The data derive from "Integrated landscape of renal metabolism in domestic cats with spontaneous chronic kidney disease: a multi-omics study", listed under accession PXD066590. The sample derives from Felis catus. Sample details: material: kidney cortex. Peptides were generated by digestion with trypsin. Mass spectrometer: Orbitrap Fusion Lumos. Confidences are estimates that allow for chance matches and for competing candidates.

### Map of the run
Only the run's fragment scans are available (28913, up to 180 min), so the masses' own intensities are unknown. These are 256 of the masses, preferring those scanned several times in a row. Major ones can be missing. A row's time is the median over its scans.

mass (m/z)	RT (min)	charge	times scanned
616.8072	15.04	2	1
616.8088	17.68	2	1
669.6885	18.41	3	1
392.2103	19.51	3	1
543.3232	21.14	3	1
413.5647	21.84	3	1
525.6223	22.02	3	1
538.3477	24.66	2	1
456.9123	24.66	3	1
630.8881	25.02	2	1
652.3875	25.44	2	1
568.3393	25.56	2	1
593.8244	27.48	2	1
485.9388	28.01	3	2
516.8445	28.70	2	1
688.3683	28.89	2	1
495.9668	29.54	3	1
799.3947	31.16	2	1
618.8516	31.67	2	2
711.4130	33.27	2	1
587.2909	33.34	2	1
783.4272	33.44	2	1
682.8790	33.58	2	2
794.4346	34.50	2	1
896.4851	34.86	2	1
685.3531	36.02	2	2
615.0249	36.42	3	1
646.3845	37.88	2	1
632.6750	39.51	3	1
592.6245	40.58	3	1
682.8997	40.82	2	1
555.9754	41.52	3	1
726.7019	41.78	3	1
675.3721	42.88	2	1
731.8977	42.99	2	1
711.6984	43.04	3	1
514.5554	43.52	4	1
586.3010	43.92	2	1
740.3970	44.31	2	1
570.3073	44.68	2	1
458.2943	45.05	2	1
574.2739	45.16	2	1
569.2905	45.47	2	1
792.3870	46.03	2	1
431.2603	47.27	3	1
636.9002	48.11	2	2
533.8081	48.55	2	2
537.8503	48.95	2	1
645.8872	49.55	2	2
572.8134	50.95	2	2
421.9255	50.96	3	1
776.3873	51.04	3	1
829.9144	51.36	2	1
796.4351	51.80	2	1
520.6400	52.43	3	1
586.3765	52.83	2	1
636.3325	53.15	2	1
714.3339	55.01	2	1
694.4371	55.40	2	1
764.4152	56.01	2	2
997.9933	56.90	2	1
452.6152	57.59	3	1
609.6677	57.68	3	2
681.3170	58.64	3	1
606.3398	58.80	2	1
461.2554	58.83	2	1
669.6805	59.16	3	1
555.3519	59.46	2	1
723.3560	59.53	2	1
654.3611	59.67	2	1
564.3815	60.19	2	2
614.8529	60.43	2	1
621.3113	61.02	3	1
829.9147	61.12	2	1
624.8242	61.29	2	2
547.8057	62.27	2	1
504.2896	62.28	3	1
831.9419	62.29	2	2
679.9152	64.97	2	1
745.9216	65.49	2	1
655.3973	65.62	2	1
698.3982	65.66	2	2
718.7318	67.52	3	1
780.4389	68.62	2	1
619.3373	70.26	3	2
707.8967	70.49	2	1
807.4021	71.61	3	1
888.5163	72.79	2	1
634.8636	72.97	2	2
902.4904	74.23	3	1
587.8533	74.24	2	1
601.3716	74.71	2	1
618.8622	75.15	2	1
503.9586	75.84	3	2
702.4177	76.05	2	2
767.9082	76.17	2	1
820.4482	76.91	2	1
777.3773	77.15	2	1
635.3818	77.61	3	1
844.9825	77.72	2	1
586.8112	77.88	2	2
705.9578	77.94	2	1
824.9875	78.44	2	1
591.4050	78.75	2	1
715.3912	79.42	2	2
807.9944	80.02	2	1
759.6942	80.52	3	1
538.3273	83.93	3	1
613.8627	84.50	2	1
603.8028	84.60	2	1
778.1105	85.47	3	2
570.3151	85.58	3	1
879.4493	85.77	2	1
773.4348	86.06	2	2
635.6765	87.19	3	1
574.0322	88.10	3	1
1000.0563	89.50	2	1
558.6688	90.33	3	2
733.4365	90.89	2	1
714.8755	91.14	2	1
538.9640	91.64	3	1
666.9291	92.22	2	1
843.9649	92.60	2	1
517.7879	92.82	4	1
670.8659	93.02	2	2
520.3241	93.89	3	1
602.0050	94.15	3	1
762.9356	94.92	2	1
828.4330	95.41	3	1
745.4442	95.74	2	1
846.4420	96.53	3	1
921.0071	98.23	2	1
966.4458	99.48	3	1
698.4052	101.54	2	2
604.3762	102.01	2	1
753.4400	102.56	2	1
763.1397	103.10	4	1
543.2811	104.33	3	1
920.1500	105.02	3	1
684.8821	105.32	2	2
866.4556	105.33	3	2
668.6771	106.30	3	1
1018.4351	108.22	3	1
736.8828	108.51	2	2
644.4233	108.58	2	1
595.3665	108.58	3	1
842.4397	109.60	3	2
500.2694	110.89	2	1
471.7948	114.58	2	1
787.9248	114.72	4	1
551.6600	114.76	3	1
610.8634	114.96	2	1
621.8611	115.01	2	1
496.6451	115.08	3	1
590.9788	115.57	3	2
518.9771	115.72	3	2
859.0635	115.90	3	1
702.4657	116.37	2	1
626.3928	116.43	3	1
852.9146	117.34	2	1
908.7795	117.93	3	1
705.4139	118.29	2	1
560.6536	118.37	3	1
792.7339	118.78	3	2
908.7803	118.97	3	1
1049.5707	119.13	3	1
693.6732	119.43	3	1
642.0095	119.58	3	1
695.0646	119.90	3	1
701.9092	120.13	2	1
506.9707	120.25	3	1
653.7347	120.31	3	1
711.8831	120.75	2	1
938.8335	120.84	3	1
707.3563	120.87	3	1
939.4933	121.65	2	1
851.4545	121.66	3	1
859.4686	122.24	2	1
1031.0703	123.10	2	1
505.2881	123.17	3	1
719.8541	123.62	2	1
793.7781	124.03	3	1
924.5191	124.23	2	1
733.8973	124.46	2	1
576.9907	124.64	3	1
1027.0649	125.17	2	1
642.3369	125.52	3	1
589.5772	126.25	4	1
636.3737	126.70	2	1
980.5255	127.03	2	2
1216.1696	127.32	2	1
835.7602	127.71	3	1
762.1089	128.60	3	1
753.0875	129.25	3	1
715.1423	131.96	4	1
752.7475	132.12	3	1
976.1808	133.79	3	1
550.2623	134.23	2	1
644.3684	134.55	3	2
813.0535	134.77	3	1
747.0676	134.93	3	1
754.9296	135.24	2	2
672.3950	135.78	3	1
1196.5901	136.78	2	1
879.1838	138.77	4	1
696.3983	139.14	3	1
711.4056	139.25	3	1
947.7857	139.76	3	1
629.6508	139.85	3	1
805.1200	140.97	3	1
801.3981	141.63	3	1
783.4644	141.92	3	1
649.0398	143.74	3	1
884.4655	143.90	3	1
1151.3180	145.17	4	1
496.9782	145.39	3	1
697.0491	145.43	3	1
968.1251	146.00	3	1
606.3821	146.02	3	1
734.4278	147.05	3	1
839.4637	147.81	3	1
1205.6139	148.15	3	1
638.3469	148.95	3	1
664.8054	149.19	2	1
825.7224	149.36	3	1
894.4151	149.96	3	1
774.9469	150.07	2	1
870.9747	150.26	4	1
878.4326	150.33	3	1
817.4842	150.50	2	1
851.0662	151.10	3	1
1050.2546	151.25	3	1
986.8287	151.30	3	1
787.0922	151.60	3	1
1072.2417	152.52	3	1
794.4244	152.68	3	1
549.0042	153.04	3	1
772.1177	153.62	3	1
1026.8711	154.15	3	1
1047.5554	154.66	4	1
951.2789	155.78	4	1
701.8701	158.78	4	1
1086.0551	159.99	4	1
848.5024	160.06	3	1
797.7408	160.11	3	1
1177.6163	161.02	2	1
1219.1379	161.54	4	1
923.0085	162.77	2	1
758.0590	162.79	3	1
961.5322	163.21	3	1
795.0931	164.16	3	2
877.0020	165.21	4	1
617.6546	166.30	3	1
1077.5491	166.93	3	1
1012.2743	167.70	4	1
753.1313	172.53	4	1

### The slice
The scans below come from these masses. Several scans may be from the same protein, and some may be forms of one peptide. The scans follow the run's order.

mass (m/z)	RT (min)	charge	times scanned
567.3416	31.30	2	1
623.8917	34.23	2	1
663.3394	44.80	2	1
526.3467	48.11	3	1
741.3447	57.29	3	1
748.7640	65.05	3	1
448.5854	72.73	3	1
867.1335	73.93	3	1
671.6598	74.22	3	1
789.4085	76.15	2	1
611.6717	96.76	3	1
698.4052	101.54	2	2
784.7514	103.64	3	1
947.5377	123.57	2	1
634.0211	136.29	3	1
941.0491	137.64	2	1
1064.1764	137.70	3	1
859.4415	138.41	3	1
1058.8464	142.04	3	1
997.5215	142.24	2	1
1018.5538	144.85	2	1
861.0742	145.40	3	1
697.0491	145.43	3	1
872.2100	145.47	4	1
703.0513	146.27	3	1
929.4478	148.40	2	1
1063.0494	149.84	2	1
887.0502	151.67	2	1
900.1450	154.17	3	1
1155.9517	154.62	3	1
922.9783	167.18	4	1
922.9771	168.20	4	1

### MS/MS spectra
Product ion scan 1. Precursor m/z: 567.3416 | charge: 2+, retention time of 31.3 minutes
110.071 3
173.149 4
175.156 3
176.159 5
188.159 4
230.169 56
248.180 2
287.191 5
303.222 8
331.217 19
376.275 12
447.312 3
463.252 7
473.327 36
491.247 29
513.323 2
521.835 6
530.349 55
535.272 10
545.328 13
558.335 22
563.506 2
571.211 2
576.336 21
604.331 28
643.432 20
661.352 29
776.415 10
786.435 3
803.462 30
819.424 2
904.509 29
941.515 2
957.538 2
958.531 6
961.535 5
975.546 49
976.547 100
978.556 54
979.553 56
Match: VYEVLGPK(+229.16)
Conf.: 0.95
Identified fragments:
376.275  y1
473.327  y2
530.349  y3
643.432  y4
491.247  b4
604.331  b5
661.352  b6
513.323  y3-NH3
463.252  a4
576.336  a5
558.335  p-H2O++
230.169  whole tag

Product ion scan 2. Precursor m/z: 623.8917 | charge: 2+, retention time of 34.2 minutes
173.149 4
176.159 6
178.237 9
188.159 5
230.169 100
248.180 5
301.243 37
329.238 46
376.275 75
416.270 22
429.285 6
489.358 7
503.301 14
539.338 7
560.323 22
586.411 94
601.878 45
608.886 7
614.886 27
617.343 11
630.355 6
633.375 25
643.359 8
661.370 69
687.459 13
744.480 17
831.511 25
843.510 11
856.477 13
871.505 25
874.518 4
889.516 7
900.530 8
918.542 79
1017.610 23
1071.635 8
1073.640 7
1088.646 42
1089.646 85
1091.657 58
Match: (+229.16)-VSSGTPIK(+229.16)
Conf.: 0.99
Identified fragments:
376.275  y1
489.358  y2
586.411  y3
687.459  y4
744.480  y5
831.511  y6
918.542  y7
329.238  b1
416.270  b2
503.301  b3
560.323  b4
661.370  b5
871.505  b7
900.530  y7-H2O
643.359  b5-H2O
301.243  a1
633.375  a5
843.510  a7
614.886  p-H2O++
230.169  whole tag

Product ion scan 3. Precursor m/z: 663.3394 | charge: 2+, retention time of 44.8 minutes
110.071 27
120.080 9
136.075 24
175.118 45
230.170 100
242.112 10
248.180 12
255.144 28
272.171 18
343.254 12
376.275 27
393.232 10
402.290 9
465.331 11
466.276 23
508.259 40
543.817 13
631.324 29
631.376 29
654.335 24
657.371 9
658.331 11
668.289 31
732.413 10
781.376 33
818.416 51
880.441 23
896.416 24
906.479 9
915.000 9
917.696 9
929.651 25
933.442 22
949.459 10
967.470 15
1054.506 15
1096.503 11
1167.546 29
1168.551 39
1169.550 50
Match: (+229.16)-YDC(+57.02)IVSSPR
Conf.: 0.99
Identified fragments:
175.118  y1
272.171  y2
818.416  y7
933.442  y8
393.232  b1
508.259  b2
668.289  b3
781.376  b4
880.441  b5
967.470  b6
1054.506  b7
255.144  y2-NH3
949.459  b6-H2O
654.335  p-H2O++
136.075  Y immonium
230.170  whole tag

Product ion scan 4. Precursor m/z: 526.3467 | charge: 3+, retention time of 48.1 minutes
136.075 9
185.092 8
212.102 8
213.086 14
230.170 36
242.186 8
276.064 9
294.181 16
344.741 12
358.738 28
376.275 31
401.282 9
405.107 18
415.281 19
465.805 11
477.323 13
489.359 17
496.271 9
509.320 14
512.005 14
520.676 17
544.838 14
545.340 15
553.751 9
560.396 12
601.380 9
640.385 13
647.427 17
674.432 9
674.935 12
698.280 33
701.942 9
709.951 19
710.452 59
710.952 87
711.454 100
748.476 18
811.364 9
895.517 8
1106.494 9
Match: (+229.16)-K(+229.16)ELTSALK(+229.16)
Conf.: 0.99
Identified fragments:
376.275  y1
489.359  y2
560.396  y3
647.427  y4
748.476  y5
358.738  b2++
415.281  b3++
465.805  b4++
509.320  b5++
544.838  b6++
601.380  b7++
230.170  whole tag
545.340  b6++ isotope

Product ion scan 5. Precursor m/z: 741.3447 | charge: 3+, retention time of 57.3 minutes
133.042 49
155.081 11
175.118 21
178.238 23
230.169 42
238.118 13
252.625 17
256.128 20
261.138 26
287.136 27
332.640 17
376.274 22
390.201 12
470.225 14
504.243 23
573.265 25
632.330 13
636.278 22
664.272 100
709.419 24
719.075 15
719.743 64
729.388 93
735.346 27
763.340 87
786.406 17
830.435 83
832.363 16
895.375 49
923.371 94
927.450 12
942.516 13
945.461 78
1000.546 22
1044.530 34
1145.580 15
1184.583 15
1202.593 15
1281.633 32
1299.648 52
Match: (+229.16)-C(+57.02)NC(+57.02)VC(+57.02)PGTVDTPSLQER
Conf.: 0.99
Identified fragments:
175.118  y1
632.330  y5
729.388  y6
830.435  y7
945.461  y8
1044.530  y9
1145.580  y10
1202.593  y11
1299.648  y12
390.201  b1
504.243  b2
664.272  b3
763.340  b4
923.371  b5
287.136  y2-NH3
927.450  y8-H2O
1184.583  y11-H2O
1281.633  y12-H2O
636.278  a3
895.375  a5
735.346  p-H2O+++
155.081  internal-PG
238.118  internal-PGT-H2O
256.128  internal-PGT
470.225  internal-PGTVD
133.042  C(cam) immonium
230.169  whole tag

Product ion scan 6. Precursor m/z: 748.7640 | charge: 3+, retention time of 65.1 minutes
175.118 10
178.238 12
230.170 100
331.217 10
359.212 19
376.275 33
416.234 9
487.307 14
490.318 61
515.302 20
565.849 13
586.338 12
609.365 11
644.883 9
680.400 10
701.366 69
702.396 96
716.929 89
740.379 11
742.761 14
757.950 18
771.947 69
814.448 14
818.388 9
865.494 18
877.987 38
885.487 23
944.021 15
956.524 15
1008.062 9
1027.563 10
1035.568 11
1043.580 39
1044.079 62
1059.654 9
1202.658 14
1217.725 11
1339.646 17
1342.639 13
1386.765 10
Match: (+229.16)-EGVADIAAASAK(+229.16)PDNK(+229.16)
Conf.: 0.99
Identified fragments:
376.275  y1
490.318  y2
702.396  y4
1059.654  y5
565.849  y6++
1217.725  y7
609.365  y7++
644.883  y8++
680.400  y9++
865.494  y13++
359.212  b1
416.234  b2
515.302  b3
586.338  b4
701.366  b5
814.448  b6
885.487  b7
956.524  b8
1027.563  b9
771.947  b12++
877.987  b14++
331.217  a1
487.307  a3
742.761  p-H2O+++
230.170  whole tag

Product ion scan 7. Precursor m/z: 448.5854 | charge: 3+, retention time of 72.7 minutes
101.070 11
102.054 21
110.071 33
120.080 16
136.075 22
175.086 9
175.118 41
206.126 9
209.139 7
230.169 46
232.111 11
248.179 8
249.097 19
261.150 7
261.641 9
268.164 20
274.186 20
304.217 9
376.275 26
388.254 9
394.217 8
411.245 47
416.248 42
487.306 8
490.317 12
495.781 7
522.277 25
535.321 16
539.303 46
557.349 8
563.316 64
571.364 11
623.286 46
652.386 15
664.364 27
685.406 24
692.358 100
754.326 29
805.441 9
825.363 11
Match: (+229.16)-WFEIQHVR
Conf.: 0.99
Identified fragments:
175.118  y1
274.186  y2
411.245  y3
206.126  y3++
539.303  y4
652.386  y5
261.150  y6+++
416.248  b1
563.316  b2
692.358  b3
805.441  b4
394.217  y3-NH3
522.277  y4-NH3
261.641  y4-NH3++
388.254  a1
535.321  a2
664.364  a3
101.070  Q immonium
102.054  E immonium
110.071  H immonium
120.080  F immonium
230.169  whole tag

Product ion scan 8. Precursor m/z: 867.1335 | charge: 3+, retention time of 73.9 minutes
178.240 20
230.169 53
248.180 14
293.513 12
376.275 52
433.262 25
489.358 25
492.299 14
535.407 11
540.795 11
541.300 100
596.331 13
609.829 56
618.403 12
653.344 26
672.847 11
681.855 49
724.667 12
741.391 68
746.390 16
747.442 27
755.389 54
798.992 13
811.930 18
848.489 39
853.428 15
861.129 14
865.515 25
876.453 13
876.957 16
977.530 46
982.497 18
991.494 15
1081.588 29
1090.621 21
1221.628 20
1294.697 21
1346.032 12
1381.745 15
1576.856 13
Match: (+229.16)-K(+229.16)YDTDHSGFIETEELK(+229.16)
Conf.: 0.99
Identified fragments:
376.275  y1
489.358  y2
618.403  y3
747.442  y4
848.489  y5
977.530  y6
1090.621  y7
1294.697  y9
1381.745  y10
865.515  b3
433.262  b3++
1081.588  b5
541.300  b5++
609.829  b6++
653.344  b7++
681.855  b8++
755.389  b9++
811.930  b10++
876.453  b11++
991.494  b13++
672.847  b8-H2O++
746.390  b9-H2O++
982.497  b13-H2O++
861.129  p-H2O+++
230.169  whole tag
876.957  b11++ isotope

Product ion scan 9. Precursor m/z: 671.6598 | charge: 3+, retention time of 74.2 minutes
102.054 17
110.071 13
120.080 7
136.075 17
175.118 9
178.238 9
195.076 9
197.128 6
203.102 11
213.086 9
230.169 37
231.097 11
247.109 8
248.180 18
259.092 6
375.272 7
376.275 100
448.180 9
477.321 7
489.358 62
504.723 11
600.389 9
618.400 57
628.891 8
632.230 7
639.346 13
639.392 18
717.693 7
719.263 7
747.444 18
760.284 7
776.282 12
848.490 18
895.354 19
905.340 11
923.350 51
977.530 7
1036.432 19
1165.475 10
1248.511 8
Against scan 8, the neutral mass is about 586.42 Da lighter. The peaks in common include that scan's y1, y2, y3, y4, y5 and y6.
Match: YDTDHSGFIETEELK(+229.16)
Conf.: 0.99
Identified fragments:
376.275  y1
489.358  y2
618.400  y3
747.444  y4
848.490  y5
977.530  y6
632.230  b5
719.263  b6
776.282  b7
923.350  b8
1036.432  b9
1165.475  b10
600.389  y3-H2O
639.346  y9-NH3++
905.340  b8-H2O
1248.511  b11-H2O
895.354  a8
203.102  internal-ET-CO
213.086  internal-ET-H2O
231.097  internal-ET
259.092  internal-EE
102.054  E immonium
110.071  H immonium
120.080  F immonium
136.075  Y immonium
230.169  whole tag

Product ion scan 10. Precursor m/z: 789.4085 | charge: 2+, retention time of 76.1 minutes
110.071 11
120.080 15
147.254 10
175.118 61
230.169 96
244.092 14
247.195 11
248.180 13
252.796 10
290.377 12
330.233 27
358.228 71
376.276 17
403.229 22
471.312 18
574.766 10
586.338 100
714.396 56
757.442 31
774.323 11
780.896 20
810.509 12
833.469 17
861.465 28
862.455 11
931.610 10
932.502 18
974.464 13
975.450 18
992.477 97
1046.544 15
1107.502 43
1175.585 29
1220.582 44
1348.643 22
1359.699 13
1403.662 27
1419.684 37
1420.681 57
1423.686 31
Match: (+229.16)-QIDQFANEVER
Conf.: 0.99
Identified fragments:
175.118  y1
403.229  y3
992.477  y8
1107.502  y9
1220.582  y10
358.228  b1
471.312  b2
586.338  b3
714.396  b4
861.465  b5
932.502  b6
1046.544  b7
1175.585  b8
974.464  y8-H2O
975.450  y8-NH3
330.233  a1
833.469  a5
780.896  p-NH3++
244.092  internal-DQ
120.080  F immonium
230.169  whole tag

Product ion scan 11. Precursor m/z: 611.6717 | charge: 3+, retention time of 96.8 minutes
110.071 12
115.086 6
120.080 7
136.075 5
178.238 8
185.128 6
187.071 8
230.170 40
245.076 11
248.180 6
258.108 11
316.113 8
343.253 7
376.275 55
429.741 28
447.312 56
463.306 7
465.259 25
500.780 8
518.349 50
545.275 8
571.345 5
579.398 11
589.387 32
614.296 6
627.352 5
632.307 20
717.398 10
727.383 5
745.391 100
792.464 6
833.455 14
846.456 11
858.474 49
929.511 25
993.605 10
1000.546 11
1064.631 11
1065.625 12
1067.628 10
Match: (+229.16)-AEDSLLAADEAAAK(+229.16)
Conf.: 0.99
Identified fragments:
376.275  y1
447.312  y2
518.349  y3
589.387  y4
833.455  y6
545.275  b3
632.307  b4
745.391  b5
858.474  b6
929.511  b7
1000.546  b8
614.296  b4-H2O
727.383  b5-H2O
717.398  a5
185.128  internal-LA
187.071  internal-AD
245.076  internal-ED
258.108  internal-AAD
316.113  internal-ADE
230.170  whole tag

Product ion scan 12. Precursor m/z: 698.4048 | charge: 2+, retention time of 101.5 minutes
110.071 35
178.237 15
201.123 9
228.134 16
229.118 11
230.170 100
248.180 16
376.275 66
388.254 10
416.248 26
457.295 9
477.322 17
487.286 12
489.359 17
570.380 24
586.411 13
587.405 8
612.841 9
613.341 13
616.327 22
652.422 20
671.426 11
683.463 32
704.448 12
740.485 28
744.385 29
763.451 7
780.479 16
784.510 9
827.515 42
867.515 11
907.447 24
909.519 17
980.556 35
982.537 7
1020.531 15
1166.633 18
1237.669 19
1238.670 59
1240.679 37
Match: (+229.16)-WAEQYLK(+229.16)
Conf.: 0.99
Identified fragments:
376.275  y1
489.359  y2
652.422  y3
780.479  y4
909.519  y5
980.556  y6
416.248  b1
487.286  b2
616.327  b3
744.385  b4
907.447  b5
1020.531  b6
763.451  y4-NH3
388.254  a1
230.170  whole tag

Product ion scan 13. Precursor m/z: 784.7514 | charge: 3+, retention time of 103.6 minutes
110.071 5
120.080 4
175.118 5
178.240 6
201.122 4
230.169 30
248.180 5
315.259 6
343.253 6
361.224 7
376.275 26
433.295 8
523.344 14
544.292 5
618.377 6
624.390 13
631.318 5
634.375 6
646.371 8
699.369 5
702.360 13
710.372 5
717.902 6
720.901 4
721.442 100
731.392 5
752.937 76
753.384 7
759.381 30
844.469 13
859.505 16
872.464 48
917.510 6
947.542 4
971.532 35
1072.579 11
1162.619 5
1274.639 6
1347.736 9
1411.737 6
Match: (+229.16)-GQESAGIVTSDGNSVPTFK(+229.16)
Conf.: 0.99
Identified fragments:
376.275  y1
523.344  y2
624.390  y3
721.442  y4
361.224  y4++
544.292  b3
631.318  b4
702.360  b5
759.381  b6
872.464  b7
971.532  b8
1072.579  b9
1274.639  b11
844.469  a7
201.122  internal-VT
120.080  F immonium
230.169  whole tag

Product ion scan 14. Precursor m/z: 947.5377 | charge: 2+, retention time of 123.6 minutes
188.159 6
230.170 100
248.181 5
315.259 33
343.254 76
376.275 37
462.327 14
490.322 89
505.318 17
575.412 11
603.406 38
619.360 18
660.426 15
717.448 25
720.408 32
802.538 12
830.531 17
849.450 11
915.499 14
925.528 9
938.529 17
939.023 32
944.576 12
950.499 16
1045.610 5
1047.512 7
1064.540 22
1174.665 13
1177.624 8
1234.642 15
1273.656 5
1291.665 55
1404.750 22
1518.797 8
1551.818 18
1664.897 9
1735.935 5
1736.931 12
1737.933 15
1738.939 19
Match: (+229.16)-LFIGGLNTETNEK(+229.16)
Conf.: 0.99
Identified fragments:
376.275  y1
505.318  y2
619.360  y3
720.408  y4
849.450  y5
950.499  y6
1064.540  y7
1177.624  y8
1234.642  y9
1291.665  y10
1404.750  y11
1551.818  y12
343.254  b1
490.322  b2
603.406  b3
660.426  b4
717.448  b5
830.531  b6
944.576  b7
1174.665  b9
1518.797  b12
1047.512  y7-NH3
1273.656  y10-H2O
315.259  a1
462.327  a2
575.412  a3
802.538  a6
938.529  p-H2O++
939.023  p-NH3++
230.170  whole tag

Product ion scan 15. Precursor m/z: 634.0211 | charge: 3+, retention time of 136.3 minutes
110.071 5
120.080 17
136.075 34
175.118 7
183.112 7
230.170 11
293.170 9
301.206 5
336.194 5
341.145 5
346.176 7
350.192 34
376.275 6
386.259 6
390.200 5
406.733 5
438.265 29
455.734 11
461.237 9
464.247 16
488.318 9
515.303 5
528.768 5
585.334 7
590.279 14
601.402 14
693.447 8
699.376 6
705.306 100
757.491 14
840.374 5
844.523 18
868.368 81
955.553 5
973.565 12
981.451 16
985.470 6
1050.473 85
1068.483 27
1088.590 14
Match: (+229.16)-AHFNLDESGVLSLIR
Conf.: 0.99
Identified fragments:
175.118  y1
488.318  y4
601.402  y5
757.491  y7
844.523  y8
973.565  y9
1088.590  y10
301.206  b1
438.265  b2
585.334  b3
293.170  b3++
699.376  b4
350.192  b4++
406.733  b5++
464.247  b6++
528.768  b7++
955.553  y9-H2O
455.734  b6-NH3++
110.071  H immonium
120.080  F immonium
230.170  whole tag

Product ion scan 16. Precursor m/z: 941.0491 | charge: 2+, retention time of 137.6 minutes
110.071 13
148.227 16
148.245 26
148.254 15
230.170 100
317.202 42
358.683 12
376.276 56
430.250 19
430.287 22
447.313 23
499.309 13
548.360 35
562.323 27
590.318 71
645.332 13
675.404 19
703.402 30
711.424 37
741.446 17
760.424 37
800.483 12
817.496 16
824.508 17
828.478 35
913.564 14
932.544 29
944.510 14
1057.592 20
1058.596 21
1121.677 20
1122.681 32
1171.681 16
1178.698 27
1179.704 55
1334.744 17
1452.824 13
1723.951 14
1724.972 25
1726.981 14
Match: (+229.16)-SLC(+57.02)LGPSLIYTAK(+229.16)
Conf.: 0.99
Identified fragments:
376.276  y1
447.313  y2
548.360  y3
711.424  y4
824.508  y5
1121.677  y8
1178.698  y9
317.202  b1
430.287  b2
590.318  b3
703.402  b4
760.424  b5
944.510  b7
1057.592  b8
562.323  a3
675.404  a4
932.544  p-NH3++
230.170  whole tag
1058.596  b8 isotope

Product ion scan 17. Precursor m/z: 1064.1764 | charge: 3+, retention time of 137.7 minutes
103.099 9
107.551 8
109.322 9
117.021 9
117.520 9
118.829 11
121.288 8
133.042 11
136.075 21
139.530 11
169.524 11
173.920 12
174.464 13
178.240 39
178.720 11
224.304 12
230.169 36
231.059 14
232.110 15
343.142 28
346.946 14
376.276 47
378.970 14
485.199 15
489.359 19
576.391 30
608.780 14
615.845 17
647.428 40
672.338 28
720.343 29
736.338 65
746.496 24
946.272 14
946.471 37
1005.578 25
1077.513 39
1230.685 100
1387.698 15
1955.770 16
Match: (+229.16)-M(+15.99)TEEPLMC(+57.02)AYC(+57.02)VTEPGAGSDVASIK(+229.16)
Conf.: 0.90
Identified fragments:
376.276  y1
489.359  y2
576.391  y3
647.428  y4
746.496  y5
1005.578  y8
1230.685  y11
615.845  y11++
736.338  b4
946.471  b6
1077.513  b7
672.338  b4-CH4SO
485.199  internal-PGAGSD
133.042  C(cam) immonium
136.075  Y immonium
230.169  whole tag

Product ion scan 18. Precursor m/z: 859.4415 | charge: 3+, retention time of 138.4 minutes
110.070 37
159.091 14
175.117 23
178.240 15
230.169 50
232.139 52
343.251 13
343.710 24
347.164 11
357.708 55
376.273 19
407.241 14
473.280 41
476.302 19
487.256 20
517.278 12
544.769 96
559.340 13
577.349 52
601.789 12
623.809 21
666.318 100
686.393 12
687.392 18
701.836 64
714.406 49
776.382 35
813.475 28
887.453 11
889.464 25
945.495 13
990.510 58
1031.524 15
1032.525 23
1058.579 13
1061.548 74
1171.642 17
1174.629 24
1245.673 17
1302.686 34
Match: (+229.16)-FVTHVC(+57.02)DWGALATLSTDQAVR
Conf.: 0.99
Identified fragments:
175.117  y1
473.280  y4
776.382  y7
889.464  y8
990.510  y9
1061.548  y10
1174.629  y11
1245.673  y12
1302.686  y13
476.302  b2
577.349  b3
714.406  b4
357.708  b4++
813.475  b5
407.241  b5++
487.256  b6++
544.769  b7++
666.318  b9++
701.836  b10++
559.340  b3-H2O
110.070  H immonium
159.091  W immonium
230.169  whole tag

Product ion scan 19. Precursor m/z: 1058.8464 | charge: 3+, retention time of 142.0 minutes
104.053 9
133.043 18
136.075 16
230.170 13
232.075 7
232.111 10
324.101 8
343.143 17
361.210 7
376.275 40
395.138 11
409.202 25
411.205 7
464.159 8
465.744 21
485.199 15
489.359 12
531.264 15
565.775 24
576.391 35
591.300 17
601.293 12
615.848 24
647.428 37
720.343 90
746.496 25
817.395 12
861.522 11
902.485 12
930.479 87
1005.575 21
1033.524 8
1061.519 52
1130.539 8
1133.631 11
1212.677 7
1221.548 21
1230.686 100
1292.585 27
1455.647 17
Against scan 17, this peptide measures about 15.99 Da lighter. The peaks in common include that scan's y1, y2, y3, y4, y5, y8, y11 and y11++. Moved by the same mass: scan 17's b4 to 720.343, b6 to 930.479, b7 to 1061.519.
Match: (+229.16)-MTEEPLMC(+57.02)AYC(+57.02)VTEPGAGSDVASIK(+229.16)
Conf.: 0.99
Identified fragments:
376.275  y1
489.359  y2
576.391  y3
647.428  y4
746.496  y5
861.522  y6
1005.575  y8
1133.631  y10
1230.686  y11
615.848  y11++
361.210  b1
591.300  b3
720.343  b4
817.395  b5
930.479  b6
1061.519  b7
1221.548  b8
1292.585  b9
1455.647  b10
1212.677  y11-H2O
902.485  a6
1033.524  a7
232.075  internal-C(+57.02)A
324.101  internal-YC(+57.02)
395.138  internal-C(+57.02)AY
485.199  internal-PGAGSD
104.053  M immonium
133.043  C(cam) immonium
136.075  Y immonium
230.170  whole tag

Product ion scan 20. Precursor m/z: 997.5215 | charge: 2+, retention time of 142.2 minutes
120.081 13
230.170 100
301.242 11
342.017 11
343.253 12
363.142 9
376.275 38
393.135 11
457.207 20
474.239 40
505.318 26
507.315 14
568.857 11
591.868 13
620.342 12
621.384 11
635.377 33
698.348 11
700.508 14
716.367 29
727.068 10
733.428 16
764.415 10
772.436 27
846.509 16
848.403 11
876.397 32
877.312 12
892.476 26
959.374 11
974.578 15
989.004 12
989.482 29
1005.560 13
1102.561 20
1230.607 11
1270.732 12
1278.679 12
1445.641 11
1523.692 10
Match: (+229.16)-EDLEC(+57.02)LIQEQMK(+229.16)
Conf.: 0.99
Identified fragments:
376.275  y1
507.315  y2
635.377  y3
764.415  y4
892.476  y5
1005.560  y6
1278.679  y8
474.239  b2
716.367  b4
876.397  b5
989.482  b6
1102.561  b7
698.348  b4-H2O
848.403  a5
989.004  p-NH3++
230.170  whole tag

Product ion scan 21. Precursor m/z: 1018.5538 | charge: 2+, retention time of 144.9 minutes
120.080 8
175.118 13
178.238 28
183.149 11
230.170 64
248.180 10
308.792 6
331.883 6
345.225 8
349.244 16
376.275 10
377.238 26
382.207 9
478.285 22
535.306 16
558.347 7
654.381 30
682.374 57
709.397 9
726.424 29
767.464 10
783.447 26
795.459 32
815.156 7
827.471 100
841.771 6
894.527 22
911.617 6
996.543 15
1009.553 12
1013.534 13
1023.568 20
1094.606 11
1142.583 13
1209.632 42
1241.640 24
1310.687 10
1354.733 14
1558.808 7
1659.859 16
Match: (+229.16)-FTGFIVEADTPGVQIGR
Conf.: 0.99
Identified fragments:
175.118  y1
345.225  y3
726.424  y7
827.471  y8
1013.534  y10
1142.583  y11
1241.640  y12
1354.733  y13
1558.808  y15
1659.859  y16
377.238  b1
478.285  b2
535.306  b3
682.374  b4
795.459  b5
894.527  b6
1023.568  b7
1094.606  b8
1209.632  b9
1310.687  b10
709.397  y7-NH3
349.244  a1
654.381  a4
767.464  a5
1009.553  p-H2O++
382.207  internal-PGVQ
120.080  F immonium
230.170  whole tag

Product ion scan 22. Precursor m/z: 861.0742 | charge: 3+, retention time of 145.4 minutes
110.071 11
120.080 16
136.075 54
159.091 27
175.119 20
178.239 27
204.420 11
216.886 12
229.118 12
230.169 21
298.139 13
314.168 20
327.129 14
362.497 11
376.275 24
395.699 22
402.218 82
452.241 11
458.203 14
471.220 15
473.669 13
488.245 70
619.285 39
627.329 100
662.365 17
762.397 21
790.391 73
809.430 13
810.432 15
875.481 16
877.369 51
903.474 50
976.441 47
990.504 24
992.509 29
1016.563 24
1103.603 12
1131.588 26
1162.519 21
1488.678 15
Match: (+229.16)-GDPQYLLDSNSWVEEMPSER
Conf.: 0.99
Identified fragments:
175.119  y1
488.245  y4
619.285  y5
877.369  y7
976.441  y8
1162.519  y9
402.218  b2
627.329  b4
790.391  b5
903.474  b6
1016.563  b7
1131.588  b8
471.220  y4-NH3
762.397  a5
875.481  a6
229.118  internal-LD
136.075  Y immonium
159.091  W immonium
230.169  whole tag

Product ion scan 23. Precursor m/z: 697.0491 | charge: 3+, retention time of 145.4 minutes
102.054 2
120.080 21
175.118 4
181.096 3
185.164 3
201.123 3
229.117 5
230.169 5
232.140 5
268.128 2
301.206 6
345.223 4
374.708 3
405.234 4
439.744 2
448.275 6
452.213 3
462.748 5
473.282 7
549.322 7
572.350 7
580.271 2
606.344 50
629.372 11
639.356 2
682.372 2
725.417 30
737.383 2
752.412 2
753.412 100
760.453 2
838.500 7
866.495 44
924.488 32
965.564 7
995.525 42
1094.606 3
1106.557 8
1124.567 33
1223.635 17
Match: (+229.16)-AFTGFIVEADT(-18.01)PGVQIGR
Conf.: 0.70
Other contenders: (+229.16)-AFTGFIVEAD(-18.01)TPGVQIGR 0.15
Too few site-determining ions to place the modification firmly.
Identified fragments under the best match:
175.118  y1
232.140  y2
345.223  y3
473.282  y4
572.350  y5
629.372  y6
405.234  y8++
924.488  y9
462.748  y9++
995.525  y10
1124.567  y11
1223.635  y12
301.206  b1
448.275  b2
549.322  b3
606.344  b4
753.412  b5
866.495  b6
965.564  b7
1094.606  b8
1106.557  y11-H2O
725.417  a5
838.500  a6
181.096  internal-T(-18.01)P
201.123  internal-VE-CO
229.117  internal-VE
102.054  E immonium
120.080  F immonium
230.169  whole tag

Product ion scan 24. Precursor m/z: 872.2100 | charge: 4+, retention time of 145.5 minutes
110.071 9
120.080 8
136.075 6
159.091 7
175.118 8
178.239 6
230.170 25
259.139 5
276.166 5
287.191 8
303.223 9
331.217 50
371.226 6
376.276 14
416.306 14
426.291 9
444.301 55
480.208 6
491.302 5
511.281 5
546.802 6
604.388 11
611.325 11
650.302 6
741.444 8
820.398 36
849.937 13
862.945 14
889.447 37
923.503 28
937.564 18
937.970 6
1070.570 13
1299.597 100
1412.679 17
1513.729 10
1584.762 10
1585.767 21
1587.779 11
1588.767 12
Match: (+229.16)-FFIIAC(+57.02)DRPQQGDPPYQWVPVHLDK(+229.16) with an M+1 precursor
Conf.: 0.85
Identified fragments:
376.276  y1
491.302  y2
604.388  y3
741.444  y4
371.226  y4++
937.564  y6
889.447  b13++
937.970  b14++
110.071  H immonium
120.080  F immonium
136.075  Y immonium
159.091  W immonium
230.170  whole tag

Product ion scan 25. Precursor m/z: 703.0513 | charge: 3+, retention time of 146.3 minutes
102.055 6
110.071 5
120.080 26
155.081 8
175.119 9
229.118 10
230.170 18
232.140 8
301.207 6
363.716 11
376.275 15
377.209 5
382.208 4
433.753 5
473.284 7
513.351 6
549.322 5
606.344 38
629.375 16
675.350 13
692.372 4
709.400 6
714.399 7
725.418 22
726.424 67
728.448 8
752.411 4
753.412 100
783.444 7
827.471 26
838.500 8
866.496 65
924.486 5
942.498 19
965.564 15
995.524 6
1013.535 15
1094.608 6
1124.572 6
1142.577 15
Compared with scan 21, this peptide measures about 71.04 Da heavier. The peaks in common include scan 21's y1, y7, y8, y10 and y11. Shifted by that mass: that scan's b2 to 549.322 (b3 here), b3 to 606.344 (b4 here), b4 to 753.412 (b5 here), b5 to 866.496 (b6 here), b6 to 965.564 (b7 here).
Match: (+229.16)-AFTGFIVEADTPGVQIGR
Conf.: 0.99
Identified fragments:
175.119  y1
232.140  y2
473.284  y4
629.375  y6
726.424  y7
363.716  y7++
827.471  y8
942.498  y9
1013.535  y10
1142.577  y11
301.207  b1
549.322  b3
606.344  b4
753.412  b5
866.496  b6
965.564  b7
1094.608  b8
709.400  y7-NH3
924.486  y9-H2O
995.524  y10-H2O
1124.572  y11-H2O
725.418  a5
838.500  a6
155.081  internal-PG
229.118  internal-VE
382.208  internal-PGVQ
102.055  E immonium
120.080  F immonium
230.170  whole tag

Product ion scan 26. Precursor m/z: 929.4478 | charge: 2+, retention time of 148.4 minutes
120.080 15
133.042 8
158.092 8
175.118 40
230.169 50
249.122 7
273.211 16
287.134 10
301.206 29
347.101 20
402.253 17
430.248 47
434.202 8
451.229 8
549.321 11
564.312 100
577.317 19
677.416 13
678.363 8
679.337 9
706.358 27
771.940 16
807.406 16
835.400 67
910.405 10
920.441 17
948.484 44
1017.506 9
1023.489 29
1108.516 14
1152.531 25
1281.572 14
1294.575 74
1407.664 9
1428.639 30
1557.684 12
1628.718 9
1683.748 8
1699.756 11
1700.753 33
Match: (+229.16)-AEFEELC(+57.02)ADLFER
Conf.: 0.99
Identified fragments:
175.118  y1
451.229  y3
564.312  y4
679.337  y5
910.405  y7
1023.489  y8
1152.531  y9
1281.572  y10
1428.639  y11
1557.684  y12
301.206  b1
430.248  b2
577.317  b3
706.358  b4
835.400  b5
948.484  b6
1108.516  b7
1294.575  b9
1407.664  b10
158.092  y1-NH3
287.134  y2-NH3
434.202  y3-NH3
273.211  a1
402.253  a2
549.321  a3
678.363  a4
807.406  a5
920.441  p-H2O++
347.101  internal-C(+57.02)AD
120.080  F immonium
133.042  C(cam) immonium
230.169  whole tag

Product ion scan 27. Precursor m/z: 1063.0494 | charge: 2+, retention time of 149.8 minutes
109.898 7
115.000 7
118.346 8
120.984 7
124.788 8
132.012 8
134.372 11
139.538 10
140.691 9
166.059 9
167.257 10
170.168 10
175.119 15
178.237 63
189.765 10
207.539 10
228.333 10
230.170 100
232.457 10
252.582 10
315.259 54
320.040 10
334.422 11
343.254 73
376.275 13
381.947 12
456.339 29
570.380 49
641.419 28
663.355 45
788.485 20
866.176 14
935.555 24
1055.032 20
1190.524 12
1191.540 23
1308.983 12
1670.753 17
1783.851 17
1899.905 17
Match: (+229.16)-IINAFFPEGEDQVNFR
Conf.: 0.99
Identified fragments:
175.119  y1
663.355  y5
343.254  b1
456.339  b2
570.380  b3
641.419  b4
788.485  b5
935.555  b6
315.259  a1
230.170  whole tag

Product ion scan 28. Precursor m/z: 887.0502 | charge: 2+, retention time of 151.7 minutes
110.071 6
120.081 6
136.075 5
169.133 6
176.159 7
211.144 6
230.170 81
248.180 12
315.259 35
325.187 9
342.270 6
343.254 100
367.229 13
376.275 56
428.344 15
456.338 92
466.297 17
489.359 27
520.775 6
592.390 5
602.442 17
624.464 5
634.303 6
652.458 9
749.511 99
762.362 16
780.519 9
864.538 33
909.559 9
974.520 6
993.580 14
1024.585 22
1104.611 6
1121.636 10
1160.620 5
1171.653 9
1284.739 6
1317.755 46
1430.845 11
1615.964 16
Match: (+229.16)-LLPVQEN(+0.98)FLLK(+229.16)
Conf.: 0.99
Identified fragments:
376.275  y1
489.359  y2
602.442  y3
749.511  y4
864.538  y5
993.580  y6
1121.636  y7
1317.755  y9
1430.845  y10
343.254  b1
456.338  b2
652.458  b4
780.519  b5
909.559  b6
1024.585  b7
1171.653  b8
1284.739  b9
1104.611  y7-NH3
315.259  a1
428.344  a2
624.464  a4
211.144  internal-LP
325.187  internal-PVQ
120.081  F immonium
230.170  whole tag

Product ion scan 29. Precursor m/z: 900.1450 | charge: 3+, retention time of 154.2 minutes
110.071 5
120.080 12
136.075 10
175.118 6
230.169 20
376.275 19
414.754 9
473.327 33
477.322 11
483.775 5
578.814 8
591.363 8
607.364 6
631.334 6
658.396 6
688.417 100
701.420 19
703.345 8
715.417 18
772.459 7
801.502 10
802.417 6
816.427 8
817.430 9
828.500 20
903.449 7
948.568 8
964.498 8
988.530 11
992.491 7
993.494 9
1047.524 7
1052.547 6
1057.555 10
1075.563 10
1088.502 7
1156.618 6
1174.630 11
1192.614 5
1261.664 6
Match: (+229.16)-LDSLGLC(+57.02)SVSC(+57.02)SLEFIPNTK(+229.16)
Conf.: 0.99
Identified fragments:
376.275  y1
477.322  y2
591.363  y3
688.417  y4
801.502  y5
948.568  y6
658.396  b4
715.417  b5
828.500  b6
988.530  b7
1075.563  b8
1174.630  b9
1261.664  b10
1057.555  b8-H2O
1156.618  b9-H2O
120.080  F immonium
230.169  whole tag

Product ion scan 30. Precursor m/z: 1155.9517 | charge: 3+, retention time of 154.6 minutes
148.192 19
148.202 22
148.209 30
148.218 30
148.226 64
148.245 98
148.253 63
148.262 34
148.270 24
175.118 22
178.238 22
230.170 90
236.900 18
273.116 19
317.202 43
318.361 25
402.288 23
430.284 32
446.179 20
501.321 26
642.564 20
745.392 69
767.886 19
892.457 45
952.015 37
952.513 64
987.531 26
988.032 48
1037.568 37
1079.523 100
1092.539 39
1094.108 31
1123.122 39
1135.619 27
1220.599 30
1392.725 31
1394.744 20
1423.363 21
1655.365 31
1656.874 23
Match: (+229.16)-SLAEDFAEQPIK(+229.16)DAVITVPAFFNQAER with an M+1 precursor
Conf.: 0.90
Identified fragments:
175.118  y1
1079.523  y9
1392.725  y12
1123.122  y18++
317.202  b1
430.284  b2
501.321  b3
745.392  b5
892.457  b6
1092.539  b8
1220.599  b9
952.015  b13++
987.531  b14++
1135.619  b17-NH3++
402.288  a2
230.170  whole tag
952.513  b13++ isotope
988.032  b14++ isotope

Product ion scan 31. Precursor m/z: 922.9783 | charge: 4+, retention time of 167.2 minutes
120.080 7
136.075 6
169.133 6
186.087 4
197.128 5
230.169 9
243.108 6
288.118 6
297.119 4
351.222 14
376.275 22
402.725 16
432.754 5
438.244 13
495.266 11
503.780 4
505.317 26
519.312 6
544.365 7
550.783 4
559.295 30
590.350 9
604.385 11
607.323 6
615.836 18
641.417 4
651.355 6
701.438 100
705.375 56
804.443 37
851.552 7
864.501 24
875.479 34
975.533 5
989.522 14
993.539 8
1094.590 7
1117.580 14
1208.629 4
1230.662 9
Match: (+229.16)-AFAADVANQLATDAVQIFGGSGFNTEYPVEK(+229.16)
Conf.: 0.99
Identified fragments:
376.275  y1
505.317  y2
604.385  y3
701.438  y4
351.222  y4++
864.501  y5
432.754  y5++
993.539  y6
1094.590  y7
1208.629  y8
519.312  b3
590.350  b4
705.375  b5
804.443  b6
875.479  b7
989.522  b8
1117.580  b9
1230.662  b10
975.533  y6-H2O
169.133  internal-PV-CO
186.087  internal-AN
197.128  internal-PV
243.108  internal-NQ
288.118  internal-ATD
120.080  F immonium
136.075  Y immonium
230.169  whole tag

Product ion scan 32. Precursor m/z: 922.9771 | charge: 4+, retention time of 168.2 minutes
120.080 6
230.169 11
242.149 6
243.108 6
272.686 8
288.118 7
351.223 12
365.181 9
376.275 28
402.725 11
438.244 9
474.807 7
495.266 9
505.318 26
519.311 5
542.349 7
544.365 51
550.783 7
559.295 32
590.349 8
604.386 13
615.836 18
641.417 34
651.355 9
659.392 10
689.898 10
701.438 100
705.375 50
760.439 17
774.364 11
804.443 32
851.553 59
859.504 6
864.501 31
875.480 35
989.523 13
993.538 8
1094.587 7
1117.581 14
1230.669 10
The same precursor as scan 31. The peaks in common include scan 31's y1, y2, y3, y4, y4++, y5, y6 and y7.
Match: (+229.16)-AFAADVANQLATDAVQIFGGSGFNTEYPVEK(+229.16)
Conf.: 0.99
Identified fragments:
376.275  y1
505.318  y2
604.386  y3
701.438  y4
351.223  y4++
864.501  y5
993.538  y6
1094.587  y7
519.311  b3
590.349  b4
705.375  b5
804.443  b6
875.480  b7
989.523  b8
1117.581  b9
1230.669  b10
242.149  internal-QL
243.108  internal-NQ
288.118  internal-ATD
120.080  F immonium
230.169  whole tag

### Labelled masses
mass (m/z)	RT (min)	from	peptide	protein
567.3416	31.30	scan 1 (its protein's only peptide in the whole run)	VYEVLGPK(+229.16)	MAPK4 (rests on one peptide)
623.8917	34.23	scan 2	(+229.16)-VSSGTPIK(+229.16)	ADD3
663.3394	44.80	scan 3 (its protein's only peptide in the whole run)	(+229.16)-YDC(+57.02)IVSSPR	PLOD3 (rests on one peptide)
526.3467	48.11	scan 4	(+229.16)-K(+229.16)ELTSALK(+229.16)	ANXA2
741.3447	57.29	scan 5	(+229.16)-C(+57.02)NC(+57.02)VC(+57.02)PGTVDTPSLQER	BDH2
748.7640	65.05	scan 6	(+229.16)-EGVADIAAASAK(+229.16)PDNK(+229.16)	CAST
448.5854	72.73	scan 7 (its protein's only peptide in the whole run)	(+229.16)-WFEIQHVR	RNASE6 (rests on one peptide)
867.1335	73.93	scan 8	(+229.16)-K(+229.16)YDTDHSGFIETEELK(+229.16)	CALB1
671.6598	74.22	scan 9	YDTDHSGFIETEELK(+229.16)	CALB1
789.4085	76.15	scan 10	(+229.16)-QIDQFANEVER	BDH2
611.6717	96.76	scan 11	(+229.16)-AEDSLLAADEAAAK(+229.16)	TPM1
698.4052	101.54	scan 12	(+229.16)-WAEQYLK(+229.16)	ERP29
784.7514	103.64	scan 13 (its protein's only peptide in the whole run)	(+229.16)-GQESAGIVTSDGNSVPTFK(+229.16)	PPAT (rests on one peptide)
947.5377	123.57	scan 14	(+229.16)-LFIGGLNTETNEK(+229.16)	RRM domain-containing protein (A0ABI7WIZ7)
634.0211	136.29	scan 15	(+229.16)-AHFNLDESGVLSLIR	HYOU1
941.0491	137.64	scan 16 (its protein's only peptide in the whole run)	(+229.16)-SLC(+57.02)LGPSLIYTAK(+229.16)	SDHC (rests on one peptide)
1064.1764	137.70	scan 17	(+229.16)-M(+15.99)TEEPLMC(+57.02)AYC(+57.02)VTEPGAGSDVASIK(+229.16)	ALDH1A3
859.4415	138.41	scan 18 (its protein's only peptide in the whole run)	(+229.16)-FVTHVC(+57.02)DWGALATLSTDQAVR	CREG1 (rests on one peptide)
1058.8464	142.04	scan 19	(+229.16)-MTEEPLMC(+57.02)AYC(+57.02)VTEPGAGSDVASIK(+229.16)	ALDH1A3
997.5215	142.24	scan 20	(+229.16)-EDLEC(+57.02)LIQEQMK(+229.16)	ADD3
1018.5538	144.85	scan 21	(+229.16)-FTGFIVEADTPGVQIGR	ALDH1A3
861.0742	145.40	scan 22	(+229.16)-GDPQYLLDSNSWVEEMPSER	C4a anaphylatoxin (A0ABI7YU38)
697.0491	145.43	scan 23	(+229.16)-AFTGFIVEADT(-18.01)PGVQIGR (site uncertain)	ALDH1A3
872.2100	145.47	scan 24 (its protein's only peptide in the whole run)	(+229.16)-FFIIAC(+57.02)DRPQQGDPPYQWVPVHLDK(+229.16) with an M+1 precursor	RNASE6 (rests on one peptide)
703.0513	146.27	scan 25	(+229.16)-AFTGFIVEADTPGVQIGR	ALDH1A3
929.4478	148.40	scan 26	(+229.16)-AEFEELC(+57.02)ADLFER	HYOU1
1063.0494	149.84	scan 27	(+229.16)-IINAFFPEGEDQVNFR	CHP1
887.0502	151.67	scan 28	(+229.16)-LLPVQEN(+0.98)FLLK(+229.16)	CALB1
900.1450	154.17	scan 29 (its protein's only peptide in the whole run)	(+229.16)-LDSLGLC(+57.02)SVSC(+57.02)SLEFIPNTK(+229.16)	TACO1 (rests on one peptide)
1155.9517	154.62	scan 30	(+229.16)-SLAEDFAEQPIK(+229.16)DAVITVPAFFNQAER with an M+1 precursor	HYOU1
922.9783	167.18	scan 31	(+229.16)-AFAADVANQLATDAVQIFGGSGFNTEYPVEK(+229.16)	ALDH1A3
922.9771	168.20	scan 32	(+229.16)-AFAADVANQLATDAVQIFGGSGFNTEYPVEK(+229.16)	ALDH1A3

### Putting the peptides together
- Scans 2 and 20: 2 peptides of Class II aldolase/adducin N-terminal domain-containing protein (ADD3, A0ABI7W459). These scans cover residues 69-80 and 477-484 of its 706 residues.
- Scans 5 and 10: 2 peptides of Dehydrogenase/reductase SDR family member 6 (BDH2, A0ABI8A0G2). These scans cover residues 65-75 and 173-189 of its 242 residues.
- Scans 7 and 24: 2 peptides of Ribonuclease A-domain domain-containing protein (RNASE6, A0ABI7XX67). These scans cover residues 37-44 and 128-152 of its 154 residues.
- Scans 8, 9 and 28: 3 peptides of Calbindin (CALB1, A0ABI7YN78). These scans cover residues 109-124 and 170-180 of its 261 residues.
- Scans 15, 26 and 30: 3 peptides of Hypoxia up-regulated protein 1 (HYOU1, A0ABI7ZPE1). These scans cover residues 159-185, 346-358 and 541-555 of its 1000 residues.
- Scans 17, 19, 21, 23, 25, 31 and 32: 4 peptides of Medium-chain specific acyl-CoA dehydrogenase, mitochondrial (ALDH1A3, A0ABI7Y1A1). These scans cover residues 209-233, 278-295 and 419-449 of its 481 residues.